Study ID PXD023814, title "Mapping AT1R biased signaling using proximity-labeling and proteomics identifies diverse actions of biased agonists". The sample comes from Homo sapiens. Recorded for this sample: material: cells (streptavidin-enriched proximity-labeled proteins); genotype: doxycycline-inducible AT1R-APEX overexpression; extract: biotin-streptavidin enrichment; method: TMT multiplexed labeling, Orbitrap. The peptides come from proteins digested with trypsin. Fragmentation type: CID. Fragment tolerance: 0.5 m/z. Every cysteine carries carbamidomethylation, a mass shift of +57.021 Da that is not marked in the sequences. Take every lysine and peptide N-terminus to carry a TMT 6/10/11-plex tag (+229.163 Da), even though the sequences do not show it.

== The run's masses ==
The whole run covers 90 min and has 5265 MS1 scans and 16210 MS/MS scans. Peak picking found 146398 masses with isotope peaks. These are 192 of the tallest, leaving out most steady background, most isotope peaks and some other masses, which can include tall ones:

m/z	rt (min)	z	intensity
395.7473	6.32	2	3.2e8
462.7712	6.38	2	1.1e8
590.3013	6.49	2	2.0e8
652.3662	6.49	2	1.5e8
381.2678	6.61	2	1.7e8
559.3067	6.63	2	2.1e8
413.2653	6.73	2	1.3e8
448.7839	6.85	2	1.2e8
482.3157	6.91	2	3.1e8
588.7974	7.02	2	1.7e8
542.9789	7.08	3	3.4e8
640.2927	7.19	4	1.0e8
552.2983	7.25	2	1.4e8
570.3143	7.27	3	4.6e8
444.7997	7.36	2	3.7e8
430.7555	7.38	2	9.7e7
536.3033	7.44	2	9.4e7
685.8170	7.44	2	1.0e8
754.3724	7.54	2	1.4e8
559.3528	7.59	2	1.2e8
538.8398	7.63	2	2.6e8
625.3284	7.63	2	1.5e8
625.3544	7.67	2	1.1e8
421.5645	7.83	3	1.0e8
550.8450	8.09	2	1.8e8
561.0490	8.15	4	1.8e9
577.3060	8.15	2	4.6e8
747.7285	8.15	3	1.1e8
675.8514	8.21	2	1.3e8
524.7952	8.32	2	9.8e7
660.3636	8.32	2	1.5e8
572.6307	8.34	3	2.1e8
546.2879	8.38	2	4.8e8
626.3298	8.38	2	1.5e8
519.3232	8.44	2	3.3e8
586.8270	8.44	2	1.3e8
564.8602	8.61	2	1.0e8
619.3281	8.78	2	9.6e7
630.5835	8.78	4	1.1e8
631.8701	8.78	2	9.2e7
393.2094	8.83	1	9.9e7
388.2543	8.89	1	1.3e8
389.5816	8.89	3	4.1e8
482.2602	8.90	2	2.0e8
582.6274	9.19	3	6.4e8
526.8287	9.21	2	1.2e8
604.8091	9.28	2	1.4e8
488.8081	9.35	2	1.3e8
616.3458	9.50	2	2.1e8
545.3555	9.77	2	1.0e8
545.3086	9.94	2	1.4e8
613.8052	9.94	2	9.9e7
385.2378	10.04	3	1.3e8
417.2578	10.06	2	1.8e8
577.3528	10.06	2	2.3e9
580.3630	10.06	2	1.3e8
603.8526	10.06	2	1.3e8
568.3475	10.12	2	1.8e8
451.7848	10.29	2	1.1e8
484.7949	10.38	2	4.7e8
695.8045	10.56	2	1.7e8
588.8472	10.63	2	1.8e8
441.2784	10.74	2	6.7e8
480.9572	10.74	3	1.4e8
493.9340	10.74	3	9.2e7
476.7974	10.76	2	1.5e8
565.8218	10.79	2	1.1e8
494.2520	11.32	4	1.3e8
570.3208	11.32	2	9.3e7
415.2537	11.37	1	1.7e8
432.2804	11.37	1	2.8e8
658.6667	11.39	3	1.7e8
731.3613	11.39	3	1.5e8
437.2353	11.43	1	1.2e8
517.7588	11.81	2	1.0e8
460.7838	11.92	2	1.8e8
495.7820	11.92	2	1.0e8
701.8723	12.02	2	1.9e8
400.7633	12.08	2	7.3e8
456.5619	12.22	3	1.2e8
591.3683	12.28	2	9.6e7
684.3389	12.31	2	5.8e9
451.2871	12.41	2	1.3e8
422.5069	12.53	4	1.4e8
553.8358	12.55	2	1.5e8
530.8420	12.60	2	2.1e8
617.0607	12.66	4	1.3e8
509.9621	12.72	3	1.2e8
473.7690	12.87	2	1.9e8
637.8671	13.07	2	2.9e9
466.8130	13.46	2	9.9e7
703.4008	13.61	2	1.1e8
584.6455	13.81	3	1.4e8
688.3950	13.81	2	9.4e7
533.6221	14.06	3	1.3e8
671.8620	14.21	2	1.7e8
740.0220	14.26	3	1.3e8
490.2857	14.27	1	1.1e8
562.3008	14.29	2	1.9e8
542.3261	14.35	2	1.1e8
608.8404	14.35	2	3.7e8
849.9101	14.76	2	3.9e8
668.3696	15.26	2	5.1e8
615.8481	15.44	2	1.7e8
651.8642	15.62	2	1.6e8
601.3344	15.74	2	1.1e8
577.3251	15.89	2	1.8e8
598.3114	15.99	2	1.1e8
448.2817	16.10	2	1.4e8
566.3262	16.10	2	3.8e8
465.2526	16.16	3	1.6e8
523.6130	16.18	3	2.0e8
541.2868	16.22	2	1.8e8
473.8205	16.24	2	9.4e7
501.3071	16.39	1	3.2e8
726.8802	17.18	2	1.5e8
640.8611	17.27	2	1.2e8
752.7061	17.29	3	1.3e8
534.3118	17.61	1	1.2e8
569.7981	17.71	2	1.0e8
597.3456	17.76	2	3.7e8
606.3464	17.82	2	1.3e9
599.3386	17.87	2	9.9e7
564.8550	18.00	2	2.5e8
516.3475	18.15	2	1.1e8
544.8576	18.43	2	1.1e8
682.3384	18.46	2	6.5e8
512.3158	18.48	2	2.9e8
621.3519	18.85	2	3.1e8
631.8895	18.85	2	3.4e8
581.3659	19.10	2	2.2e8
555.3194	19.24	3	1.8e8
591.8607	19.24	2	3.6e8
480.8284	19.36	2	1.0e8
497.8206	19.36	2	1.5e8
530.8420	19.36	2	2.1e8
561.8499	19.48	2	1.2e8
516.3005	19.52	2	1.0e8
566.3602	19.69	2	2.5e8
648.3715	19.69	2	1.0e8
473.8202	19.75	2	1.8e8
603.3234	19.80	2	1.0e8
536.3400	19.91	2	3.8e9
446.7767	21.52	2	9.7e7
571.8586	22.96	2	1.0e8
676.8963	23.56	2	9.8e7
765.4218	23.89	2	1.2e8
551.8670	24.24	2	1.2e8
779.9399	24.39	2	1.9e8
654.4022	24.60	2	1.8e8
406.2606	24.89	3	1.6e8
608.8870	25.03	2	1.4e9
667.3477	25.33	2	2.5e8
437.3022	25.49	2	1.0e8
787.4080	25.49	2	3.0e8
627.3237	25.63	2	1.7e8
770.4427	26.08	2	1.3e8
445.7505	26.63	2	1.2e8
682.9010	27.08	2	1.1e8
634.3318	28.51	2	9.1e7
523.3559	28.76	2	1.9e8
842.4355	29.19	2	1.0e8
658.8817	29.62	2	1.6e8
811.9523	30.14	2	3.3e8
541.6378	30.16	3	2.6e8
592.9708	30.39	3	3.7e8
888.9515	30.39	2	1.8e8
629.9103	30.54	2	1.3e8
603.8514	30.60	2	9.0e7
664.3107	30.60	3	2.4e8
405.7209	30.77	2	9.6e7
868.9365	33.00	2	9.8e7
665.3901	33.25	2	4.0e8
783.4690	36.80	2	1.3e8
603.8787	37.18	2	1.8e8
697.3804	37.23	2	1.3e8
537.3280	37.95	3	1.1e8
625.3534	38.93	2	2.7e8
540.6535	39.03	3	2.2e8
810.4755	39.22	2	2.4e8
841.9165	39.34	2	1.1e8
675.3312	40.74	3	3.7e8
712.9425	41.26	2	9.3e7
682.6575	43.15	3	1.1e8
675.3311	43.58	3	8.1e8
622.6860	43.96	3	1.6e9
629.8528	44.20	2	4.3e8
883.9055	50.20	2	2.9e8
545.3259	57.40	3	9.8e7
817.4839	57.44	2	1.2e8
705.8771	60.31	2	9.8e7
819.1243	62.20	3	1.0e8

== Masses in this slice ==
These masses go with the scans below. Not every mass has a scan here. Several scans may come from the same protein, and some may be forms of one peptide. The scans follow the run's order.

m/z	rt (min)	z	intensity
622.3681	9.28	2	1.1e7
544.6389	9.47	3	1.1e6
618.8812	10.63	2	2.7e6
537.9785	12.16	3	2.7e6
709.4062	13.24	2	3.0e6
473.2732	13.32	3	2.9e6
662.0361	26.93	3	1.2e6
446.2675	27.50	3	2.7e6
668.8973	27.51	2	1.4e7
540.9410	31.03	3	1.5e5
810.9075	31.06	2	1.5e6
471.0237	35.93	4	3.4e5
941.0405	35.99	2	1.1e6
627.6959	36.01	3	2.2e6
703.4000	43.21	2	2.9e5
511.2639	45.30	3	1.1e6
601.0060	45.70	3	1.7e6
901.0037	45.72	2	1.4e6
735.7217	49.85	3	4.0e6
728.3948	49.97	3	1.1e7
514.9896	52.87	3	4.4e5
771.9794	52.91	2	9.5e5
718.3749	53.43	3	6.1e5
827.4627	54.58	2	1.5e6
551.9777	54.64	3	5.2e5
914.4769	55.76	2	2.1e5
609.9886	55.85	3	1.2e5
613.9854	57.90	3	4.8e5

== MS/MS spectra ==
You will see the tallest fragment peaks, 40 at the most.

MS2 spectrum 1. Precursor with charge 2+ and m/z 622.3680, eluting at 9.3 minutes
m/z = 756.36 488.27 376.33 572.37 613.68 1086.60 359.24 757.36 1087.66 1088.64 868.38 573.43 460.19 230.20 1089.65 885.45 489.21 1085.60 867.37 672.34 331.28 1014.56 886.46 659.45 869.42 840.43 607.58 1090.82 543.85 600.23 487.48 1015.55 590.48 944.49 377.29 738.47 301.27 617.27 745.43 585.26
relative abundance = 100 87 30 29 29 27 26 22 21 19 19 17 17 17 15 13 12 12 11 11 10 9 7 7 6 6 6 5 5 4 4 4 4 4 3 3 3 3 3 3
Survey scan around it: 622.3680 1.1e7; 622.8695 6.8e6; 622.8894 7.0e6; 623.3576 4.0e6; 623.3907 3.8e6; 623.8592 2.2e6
Assignment: EEPSPVK
Estimated confidence: 95%
Close rivals: none
Source protein: Microtubule-associated protein 1B (MAP1B, P46821)
Marked peaks:
y1 376.33
y3 572.37
y4 659.45
y5 756.36
y6 885.45
b1 359.24
b2 488.27
b3 585.26
b4 672.34
b6 868.38
y5-18 738.47
a1 331.28
a2 460.19
a6 840.43
prec-18^2 613.68
y1 iso1 377.29
b2 iso1 489.21
y5 iso1 757.36
b6 iso1 869.42
y6 iso1 886.46

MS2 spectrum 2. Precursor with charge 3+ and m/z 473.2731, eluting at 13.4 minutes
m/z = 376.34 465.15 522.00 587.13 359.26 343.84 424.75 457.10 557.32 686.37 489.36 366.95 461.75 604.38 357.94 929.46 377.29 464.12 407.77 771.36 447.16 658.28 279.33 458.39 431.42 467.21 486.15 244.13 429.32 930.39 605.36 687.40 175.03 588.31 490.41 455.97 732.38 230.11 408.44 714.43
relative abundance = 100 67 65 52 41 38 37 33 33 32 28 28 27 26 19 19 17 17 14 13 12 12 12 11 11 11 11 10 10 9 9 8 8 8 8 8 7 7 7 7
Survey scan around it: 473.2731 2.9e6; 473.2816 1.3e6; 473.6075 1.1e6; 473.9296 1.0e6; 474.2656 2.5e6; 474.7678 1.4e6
Assignment: NNVEQDLK
Estimated confidence: 99%
Close rivals: none
Source protein: Epidermal growth factor receptor substrate 15 (EPS15, P42566)
Marked peaks:
y1 376.34
y2 489.36
y3 604.38
y4 732.38
y4^2 366.95
y5^2 431.42
b2 458.39
b3 557.32
b3^2 279.33
b4 686.37
b4^2 343.84
b5^2 407.77
b6 929.46
b6^2 465.15
b7^2 522.00
y1-17 359.26
y4-18 714.43
y4-18^2 357.94
y1 iso1 377.29
y2 iso1 490.41
y3 iso1 605.36
b4 iso1 687.40
b6 iso1 930.39

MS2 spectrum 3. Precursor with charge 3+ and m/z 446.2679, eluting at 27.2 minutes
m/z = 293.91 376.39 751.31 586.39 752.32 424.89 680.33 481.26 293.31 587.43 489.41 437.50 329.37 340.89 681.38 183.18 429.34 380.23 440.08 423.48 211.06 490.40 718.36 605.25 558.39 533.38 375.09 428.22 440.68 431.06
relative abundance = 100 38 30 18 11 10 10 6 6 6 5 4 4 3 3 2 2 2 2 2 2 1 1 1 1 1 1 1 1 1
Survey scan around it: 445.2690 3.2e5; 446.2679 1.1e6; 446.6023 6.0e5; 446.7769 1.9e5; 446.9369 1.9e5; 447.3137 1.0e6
Assignment: STDFAPIK
Estimated confidence: 99%
Close rivals: none
Source protein: Microtubule-associated protein 1B (MAP1B, P46821)
Marked peaks:
y2 489.41
y3 586.39
y3^2 293.91
y4^2 329.37
b4 680.33
b4^2 340.89
b5 751.31
b6^2 424.89
b7^2 481.26
y1 or b5^2 376.39
y2 iso1 490.40
y3 iso1 587.43
b4 iso1 681.38
b5 iso1 752.32

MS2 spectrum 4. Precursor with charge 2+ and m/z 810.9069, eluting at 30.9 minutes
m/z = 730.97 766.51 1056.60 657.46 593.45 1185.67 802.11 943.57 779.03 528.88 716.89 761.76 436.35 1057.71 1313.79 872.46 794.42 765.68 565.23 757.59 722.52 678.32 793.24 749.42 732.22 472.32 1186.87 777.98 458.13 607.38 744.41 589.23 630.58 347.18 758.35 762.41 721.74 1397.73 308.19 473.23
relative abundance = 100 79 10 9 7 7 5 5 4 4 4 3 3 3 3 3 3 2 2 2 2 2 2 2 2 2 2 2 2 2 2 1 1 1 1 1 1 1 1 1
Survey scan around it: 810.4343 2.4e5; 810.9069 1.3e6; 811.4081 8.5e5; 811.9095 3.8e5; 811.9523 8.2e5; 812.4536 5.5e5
Assignment: EEQQQALEQFAA
Estimated confidence: 99%
Close rivals: none
Source protein: Band 4.1-like protein 3 (EPB41L3, Q9Y2J2)
Marked peaks:
y3 308.19
y4 436.35
y5 565.23
y6 678.32
b5 872.46
b6 943.57
b7 1056.60
b8 1185.67
b9 1313.79
b9^2 657.46
prec-18^2 802.11
b7 iso1 1057.71

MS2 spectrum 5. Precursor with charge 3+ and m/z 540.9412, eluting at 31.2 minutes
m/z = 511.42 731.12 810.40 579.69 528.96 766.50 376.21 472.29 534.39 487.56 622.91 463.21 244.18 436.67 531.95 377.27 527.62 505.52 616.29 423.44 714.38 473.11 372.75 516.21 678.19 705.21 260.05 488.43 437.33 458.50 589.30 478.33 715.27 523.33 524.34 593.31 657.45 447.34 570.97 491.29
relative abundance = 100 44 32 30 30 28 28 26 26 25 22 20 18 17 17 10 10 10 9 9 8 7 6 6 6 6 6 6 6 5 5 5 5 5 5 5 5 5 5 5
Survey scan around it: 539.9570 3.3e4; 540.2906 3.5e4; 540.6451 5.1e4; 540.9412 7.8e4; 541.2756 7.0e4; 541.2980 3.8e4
Assignment: EEQQQALEQFAA
Estimated confidence: 90%
Close rivals: none
Source protein: Band 4.1-like protein 3 (EPB41L3, Q9Y2J2)
Marked peaks:
y6 678.19
b3 616.29
b6^2 472.29
b7^2 528.96
b8^2 593.31
b9^2 657.45
b10^2 731.12
b11^2 766.50
b6-18^2 463.21

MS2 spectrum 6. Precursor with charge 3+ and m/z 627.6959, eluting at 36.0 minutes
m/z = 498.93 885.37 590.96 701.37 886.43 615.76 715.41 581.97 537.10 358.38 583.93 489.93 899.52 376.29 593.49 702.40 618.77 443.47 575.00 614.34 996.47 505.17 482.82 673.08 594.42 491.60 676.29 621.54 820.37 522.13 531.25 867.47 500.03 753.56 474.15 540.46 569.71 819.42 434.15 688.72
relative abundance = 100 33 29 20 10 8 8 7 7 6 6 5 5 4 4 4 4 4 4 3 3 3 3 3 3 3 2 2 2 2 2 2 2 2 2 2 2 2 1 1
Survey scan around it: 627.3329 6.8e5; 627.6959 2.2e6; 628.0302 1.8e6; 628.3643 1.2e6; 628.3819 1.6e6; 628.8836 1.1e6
Assignment: SPSLSPSPPSPLEK
Estimated confidence: 99%
Close rivals: none
Source protein: Microtubule-associated protein 1B (MAP1B, P46821)
Marked peaks:
y1 376.29
y4 715.41
y6 899.52
y7 996.47
y7^2 498.93
y9^2 590.96
b4 614.34
b5 701.37
b7 885.37
b10^2 583.93
b7-18 867.47
b8-18^2 482.82
b9-18^2 531.25
b5 iso1 702.40
b7 iso1 886.43

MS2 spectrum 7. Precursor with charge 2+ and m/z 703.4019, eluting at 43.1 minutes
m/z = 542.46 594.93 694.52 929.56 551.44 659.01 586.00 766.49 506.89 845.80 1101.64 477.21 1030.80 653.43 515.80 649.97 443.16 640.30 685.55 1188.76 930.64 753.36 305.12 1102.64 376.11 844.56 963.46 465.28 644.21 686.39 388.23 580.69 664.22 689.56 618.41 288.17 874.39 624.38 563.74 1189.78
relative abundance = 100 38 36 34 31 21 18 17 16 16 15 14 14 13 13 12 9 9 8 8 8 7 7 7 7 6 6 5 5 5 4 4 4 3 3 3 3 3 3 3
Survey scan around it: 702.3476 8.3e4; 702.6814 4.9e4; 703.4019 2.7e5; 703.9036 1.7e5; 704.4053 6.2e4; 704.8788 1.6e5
Assignment: NVPILYTASQA
Estimated confidence: 99%
Close rivals: none
Source protein: Catenin alpha-1 (CTNNA1, P35221)
Marked peaks:
y3 305.12
y4 376.11
y5 477.21
y6 640.30
y7 753.36
y9 963.46
b2 443.16
b4 653.43
b5 766.49
b6 929.56
b7 1030.80
b8 1101.64
b9 1188.76
y3-17 288.17
prec-18^2 694.52
b6 iso1 930.64
b8 iso1 1102.64
b9 iso1 1189.78

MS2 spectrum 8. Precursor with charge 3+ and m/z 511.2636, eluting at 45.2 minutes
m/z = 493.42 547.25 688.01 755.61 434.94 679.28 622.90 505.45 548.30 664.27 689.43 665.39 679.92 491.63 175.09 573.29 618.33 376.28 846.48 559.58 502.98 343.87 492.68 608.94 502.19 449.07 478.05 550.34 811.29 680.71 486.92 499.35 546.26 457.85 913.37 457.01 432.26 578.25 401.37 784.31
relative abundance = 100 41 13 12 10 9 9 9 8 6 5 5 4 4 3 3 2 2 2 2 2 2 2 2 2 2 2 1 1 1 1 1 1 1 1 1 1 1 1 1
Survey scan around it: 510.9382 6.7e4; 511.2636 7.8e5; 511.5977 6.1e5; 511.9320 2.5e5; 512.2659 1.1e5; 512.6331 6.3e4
Assignment: no reliable match

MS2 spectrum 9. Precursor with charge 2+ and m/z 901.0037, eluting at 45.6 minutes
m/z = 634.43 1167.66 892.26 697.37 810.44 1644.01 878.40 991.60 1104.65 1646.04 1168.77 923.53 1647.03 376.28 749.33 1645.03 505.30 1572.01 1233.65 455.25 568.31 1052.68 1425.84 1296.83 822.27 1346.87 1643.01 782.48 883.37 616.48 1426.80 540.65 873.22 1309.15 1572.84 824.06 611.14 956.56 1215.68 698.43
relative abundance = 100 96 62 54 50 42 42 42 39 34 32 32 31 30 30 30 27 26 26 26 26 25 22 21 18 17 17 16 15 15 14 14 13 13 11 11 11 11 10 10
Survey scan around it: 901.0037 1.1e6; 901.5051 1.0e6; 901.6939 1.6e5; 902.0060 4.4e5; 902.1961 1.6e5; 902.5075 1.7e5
Assignment: PQLELIEDEEK
Estimated confidence: 99%
Close rivals: none
Source protein: Microtubule-associated protein 1B (MAP1B, P46821)
Marked peaks:
y1 376.28
y2 505.30
y3 634.43
y4 749.33
y5 878.40
y6 991.60
y7 1104.65
y8 1233.65
y9 1346.87
b2 455.25
b3 568.31
b4 697.37
b5 810.44
b6 923.53
b7 1052.68
b8 1167.66
b9 1296.83
b10 1425.84
y8-18 1215.68
a5 782.48
prec-18^2 892.26
b4 iso1 698.43
b8 iso1 1168.77
b10 iso1 1426.80

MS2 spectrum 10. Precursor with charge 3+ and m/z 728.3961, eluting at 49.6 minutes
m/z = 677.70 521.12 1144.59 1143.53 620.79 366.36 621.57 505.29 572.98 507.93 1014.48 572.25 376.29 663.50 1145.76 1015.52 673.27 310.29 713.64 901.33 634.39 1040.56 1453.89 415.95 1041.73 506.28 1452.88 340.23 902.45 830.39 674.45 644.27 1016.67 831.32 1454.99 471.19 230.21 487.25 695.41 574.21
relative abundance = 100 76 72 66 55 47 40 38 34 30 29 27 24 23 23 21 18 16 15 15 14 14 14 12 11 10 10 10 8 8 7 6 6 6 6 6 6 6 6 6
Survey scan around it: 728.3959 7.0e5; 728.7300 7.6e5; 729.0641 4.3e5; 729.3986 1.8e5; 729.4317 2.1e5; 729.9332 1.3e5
Assignment: QEDAPMIEPLVPEEK
Estimated confidence: 99%
Close rivals: none
Source protein: a variant or close relative of Band 4.1-like protein 3 (EPB41L3, Q9Y2J2)
Marked peaks:
y1 376.29
y2 505.29
y3 634.39
y4^2 366.36
y5 830.39
y5^2 415.95
y7 1040.56
y7^2 521.12
b4 673.27
b6 901.33
b7 1014.48
b7^2 507.93
b8 1143.53
b8^2 572.25
b9^2 620.79
b10^2 677.70
b11 1452.88
y2 iso1 506.28
b4 iso1 674.45
b6 iso1 902.45
b7 iso1 1015.52
y7 iso1 1041.73

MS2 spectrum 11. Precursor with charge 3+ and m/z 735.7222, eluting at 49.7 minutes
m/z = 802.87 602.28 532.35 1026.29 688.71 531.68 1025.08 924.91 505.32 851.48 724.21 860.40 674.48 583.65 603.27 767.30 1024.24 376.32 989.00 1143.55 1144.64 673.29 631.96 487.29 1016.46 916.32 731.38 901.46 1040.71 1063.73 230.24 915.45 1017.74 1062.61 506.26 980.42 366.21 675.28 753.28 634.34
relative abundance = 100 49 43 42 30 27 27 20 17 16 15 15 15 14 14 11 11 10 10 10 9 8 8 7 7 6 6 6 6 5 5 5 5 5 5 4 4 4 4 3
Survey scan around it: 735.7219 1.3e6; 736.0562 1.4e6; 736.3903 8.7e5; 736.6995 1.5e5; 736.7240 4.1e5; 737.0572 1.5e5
Assignment: no peptide assigned

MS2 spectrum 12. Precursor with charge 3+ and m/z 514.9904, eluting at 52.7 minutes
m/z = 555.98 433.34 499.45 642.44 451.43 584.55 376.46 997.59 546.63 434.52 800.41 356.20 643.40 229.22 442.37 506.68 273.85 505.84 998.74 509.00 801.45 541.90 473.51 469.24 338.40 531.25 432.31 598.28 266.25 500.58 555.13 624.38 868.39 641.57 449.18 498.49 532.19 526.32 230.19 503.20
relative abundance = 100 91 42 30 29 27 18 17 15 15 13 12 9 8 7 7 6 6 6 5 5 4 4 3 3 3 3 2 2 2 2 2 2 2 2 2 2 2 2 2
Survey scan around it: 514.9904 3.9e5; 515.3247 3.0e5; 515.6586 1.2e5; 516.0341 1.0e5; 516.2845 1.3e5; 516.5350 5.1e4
Assignment: LVSIPEEIGK
Estimated confidence: 99%
Close rivals: none
Source protein: Leucine-rich repeat and calponin homology domain-containing protein 2 (LRCH2, Q5VUJ6)
Marked peaks:
y1 376.46
y2 433.34
y3^2 273.85
y4^2 338.40
y6^2 451.43
b2 442.37
b4 642.44
b7 997.59
b7^2 499.45
b8^2 555.98
b9^2 584.55
b4-18 624.38
prec-18^3 509.00
y2 iso1 434.52
b4 iso1 643.40
b7 iso1 998.74

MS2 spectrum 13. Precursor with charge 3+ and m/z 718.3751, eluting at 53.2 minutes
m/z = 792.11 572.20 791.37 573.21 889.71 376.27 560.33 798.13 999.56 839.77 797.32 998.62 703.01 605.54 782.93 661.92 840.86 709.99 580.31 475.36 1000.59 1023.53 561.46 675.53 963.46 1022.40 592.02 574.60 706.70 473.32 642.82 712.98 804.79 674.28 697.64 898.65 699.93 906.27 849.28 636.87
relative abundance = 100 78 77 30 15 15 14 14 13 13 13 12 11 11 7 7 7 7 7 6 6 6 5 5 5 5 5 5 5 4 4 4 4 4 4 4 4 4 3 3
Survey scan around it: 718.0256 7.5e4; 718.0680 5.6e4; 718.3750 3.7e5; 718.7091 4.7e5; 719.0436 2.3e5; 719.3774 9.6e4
Assignment: LNDPFQPFPGNDSPK plus a sodium ion in place of a proton (+21.982 Da), site not determined
Estimated confidence: 90%
Close rivals: none
Source protein: Epidermal growth factor receptor substrate 15 (EPS15, P42566)
Marked peaks:
y1 376.27
y2 473.32
y3 560.33
y9^2 605.54
y12^2 791.37
b3 572.20
b12^2 797.32
b14^2 889.71
b7-18 1023.53
y3 iso1 561.46
b3 iso1 573.21

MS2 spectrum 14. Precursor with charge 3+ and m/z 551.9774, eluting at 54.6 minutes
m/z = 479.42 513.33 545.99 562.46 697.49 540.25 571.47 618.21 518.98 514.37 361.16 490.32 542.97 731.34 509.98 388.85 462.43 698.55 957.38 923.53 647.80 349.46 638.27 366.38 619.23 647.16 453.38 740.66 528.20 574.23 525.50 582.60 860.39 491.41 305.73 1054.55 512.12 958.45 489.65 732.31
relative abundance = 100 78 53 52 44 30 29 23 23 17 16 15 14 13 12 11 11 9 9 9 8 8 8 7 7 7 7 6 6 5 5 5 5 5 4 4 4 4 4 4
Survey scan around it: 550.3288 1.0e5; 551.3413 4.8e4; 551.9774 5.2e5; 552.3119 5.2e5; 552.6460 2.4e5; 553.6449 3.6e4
Assignment: GLIPSPELQEWR
Estimated confidence: 99%
Close rivals: none
Source protein: Peripheral plasma membrane protein CASK (CASK, O14936) (or a close relative)
Marked peaks:
y2 361.16
y3 490.32
y4 618.21
y5 731.34
y5^2 366.38
y6 860.39
y7 957.38
y7^2 479.42
y9^2 571.47
b3 513.33
b4^2 305.73
b5 697.49
b7 923.53
b7^2 462.43
b8^2 518.98
b10^2 647.80
b11^2 740.66
y9-18^2 562.46
b6-18^2 388.85
b7-18^2 453.38
b8-18^2 509.98
b10-18^2 638.27
prec-18^3 545.99
y3 iso1 491.41
b3 iso1 514.37
y4 iso1 619.23
b5 iso1 698.55
y5 iso1 732.31
y7 iso1 958.45

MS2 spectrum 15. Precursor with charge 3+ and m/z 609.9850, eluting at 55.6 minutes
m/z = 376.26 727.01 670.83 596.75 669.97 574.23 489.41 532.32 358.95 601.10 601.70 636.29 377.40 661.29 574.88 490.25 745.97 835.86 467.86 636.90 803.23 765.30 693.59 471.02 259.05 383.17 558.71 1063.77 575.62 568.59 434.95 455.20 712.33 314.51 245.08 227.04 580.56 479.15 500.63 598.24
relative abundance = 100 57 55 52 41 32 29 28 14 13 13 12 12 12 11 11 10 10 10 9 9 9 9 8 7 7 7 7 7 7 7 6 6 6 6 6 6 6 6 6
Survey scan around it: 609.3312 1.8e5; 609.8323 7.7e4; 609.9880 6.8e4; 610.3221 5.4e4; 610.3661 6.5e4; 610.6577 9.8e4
Assignment: EDTMEVEEFLK
Estimated confidence: 99%
Close rivals: none
Source protein: Tyrosine-protein kinase ABL1 (ABL1, P00519) (or a close relative)
Marked peaks:
y1 376.26
y2 489.41
y2^2 245.08
y3 636.29
y4 765.30
y4^2 383.17
b1 358.95
b6^2 467.86
b7^2 532.32
b8^2 596.75
b9^2 669.97
b10^2 727.01
b9-18^2 661.29
y1 iso1 377.40
y2 iso1 490.25

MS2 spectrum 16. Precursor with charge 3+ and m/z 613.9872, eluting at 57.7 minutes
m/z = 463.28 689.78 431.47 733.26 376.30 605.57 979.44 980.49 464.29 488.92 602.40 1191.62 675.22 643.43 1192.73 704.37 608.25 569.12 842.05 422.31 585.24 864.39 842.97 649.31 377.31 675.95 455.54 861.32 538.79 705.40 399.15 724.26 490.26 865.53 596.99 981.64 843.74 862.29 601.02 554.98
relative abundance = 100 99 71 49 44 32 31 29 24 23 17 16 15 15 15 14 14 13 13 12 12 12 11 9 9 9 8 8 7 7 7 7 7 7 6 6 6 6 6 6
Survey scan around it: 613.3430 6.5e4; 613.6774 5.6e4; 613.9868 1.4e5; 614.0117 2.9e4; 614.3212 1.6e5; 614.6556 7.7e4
Assignment: FLDVCDPDWSK
Estimated confidence: 90%
Close rivals: none
Source protein: Phospholipid phosphatase 1 (PLPP1, O14494)
Marked peaks:
y1 376.30
y2 463.28
y3 649.31
y5 861.32
y5^2 431.47
y6^2 488.92
y7^2 569.12
y9^2 675.95
b2 490.26
b4 704.37
b5 864.39
b6 979.44
b7^2 538.79
b8 1191.62
b9^2 689.78
b10^2 733.26
y5-18^2 422.31
prec-18^3 608.25
y2 iso1 464.29
b4 iso1 705.40
b5 iso1 865.53
b8 iso1 1192.73

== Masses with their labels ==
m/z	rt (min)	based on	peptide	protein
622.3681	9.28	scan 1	EEPSPVK	MAP1B
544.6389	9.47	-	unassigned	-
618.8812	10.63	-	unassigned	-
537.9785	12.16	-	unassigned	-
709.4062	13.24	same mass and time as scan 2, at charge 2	NNVEQDLK	EPS15
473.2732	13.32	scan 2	NNVEQDLK	EPS15
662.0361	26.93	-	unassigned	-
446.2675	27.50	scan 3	STDFAPIK	MAP1B
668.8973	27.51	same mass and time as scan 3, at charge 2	STDFAPIK	MAP1B
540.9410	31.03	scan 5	EEQQQALEQFAA	EPB41L3
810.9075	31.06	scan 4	EEQQQALEQFAA	EPB41L3
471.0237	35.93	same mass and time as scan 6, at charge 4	SPSLSPSPPSPLEK	MAP1B
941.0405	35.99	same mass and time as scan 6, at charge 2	SPSLSPSPPSPLEK	MAP1B
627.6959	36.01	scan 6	SPSLSPSPPSPLEK	MAP1B
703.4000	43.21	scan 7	NVPILYTASQA	CTNNA1
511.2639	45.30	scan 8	unassigned	-
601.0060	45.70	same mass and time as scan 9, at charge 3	PQLELIEDEEK	MAP1B
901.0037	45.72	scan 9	PQLELIEDEEK	MAP1B
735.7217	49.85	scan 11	unassigned	-
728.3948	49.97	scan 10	QEDAPMIEPLVPEEK	a variant or close relative of EPB41L3
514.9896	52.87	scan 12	LVSIPEEIGK	LRCH2
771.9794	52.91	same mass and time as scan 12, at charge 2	LVSIPEEIGK	LRCH2
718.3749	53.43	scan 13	LNDPFQPFPGNDSPK, carrying a sodium ion in place of a proton (+21.982 Da) at an undetermined site	EPS15
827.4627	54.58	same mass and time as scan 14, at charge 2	GLIPSPELQEWR	CASK (or a close relative)
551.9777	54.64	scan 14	GLIPSPELQEWR	CASK (or a close relative)
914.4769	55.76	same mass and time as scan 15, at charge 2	EDTMEVEEFLK	ABL1 (or a close relative)
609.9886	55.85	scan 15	EDTMEVEEFLK	ABL1 (or a close relative)
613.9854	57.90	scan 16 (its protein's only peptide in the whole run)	FLDVCDPDWSK	PLPP1 (rests on one peptide)

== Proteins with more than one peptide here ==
- Scans 1, 3, 6 and 9: 4 peptides of Microtubule-associated protein 1B (MAP1B, P46821). These scans cover residues 611-617, 856-866, 1256-1269 and 1462-1469 of its 2468 residues.
- Scans 2 and 13: 2 peptides of Epidermal growth factor receptor substrate 15 (EPS15, P42566). These scans cover residues 350-357 and 802-816 of its 896 residues.
- Scans 4, 5 and 10: 2 peptides of Band 4.1-like protein 3 (EPB41L3, Q9Y2J2) or of its close relatives.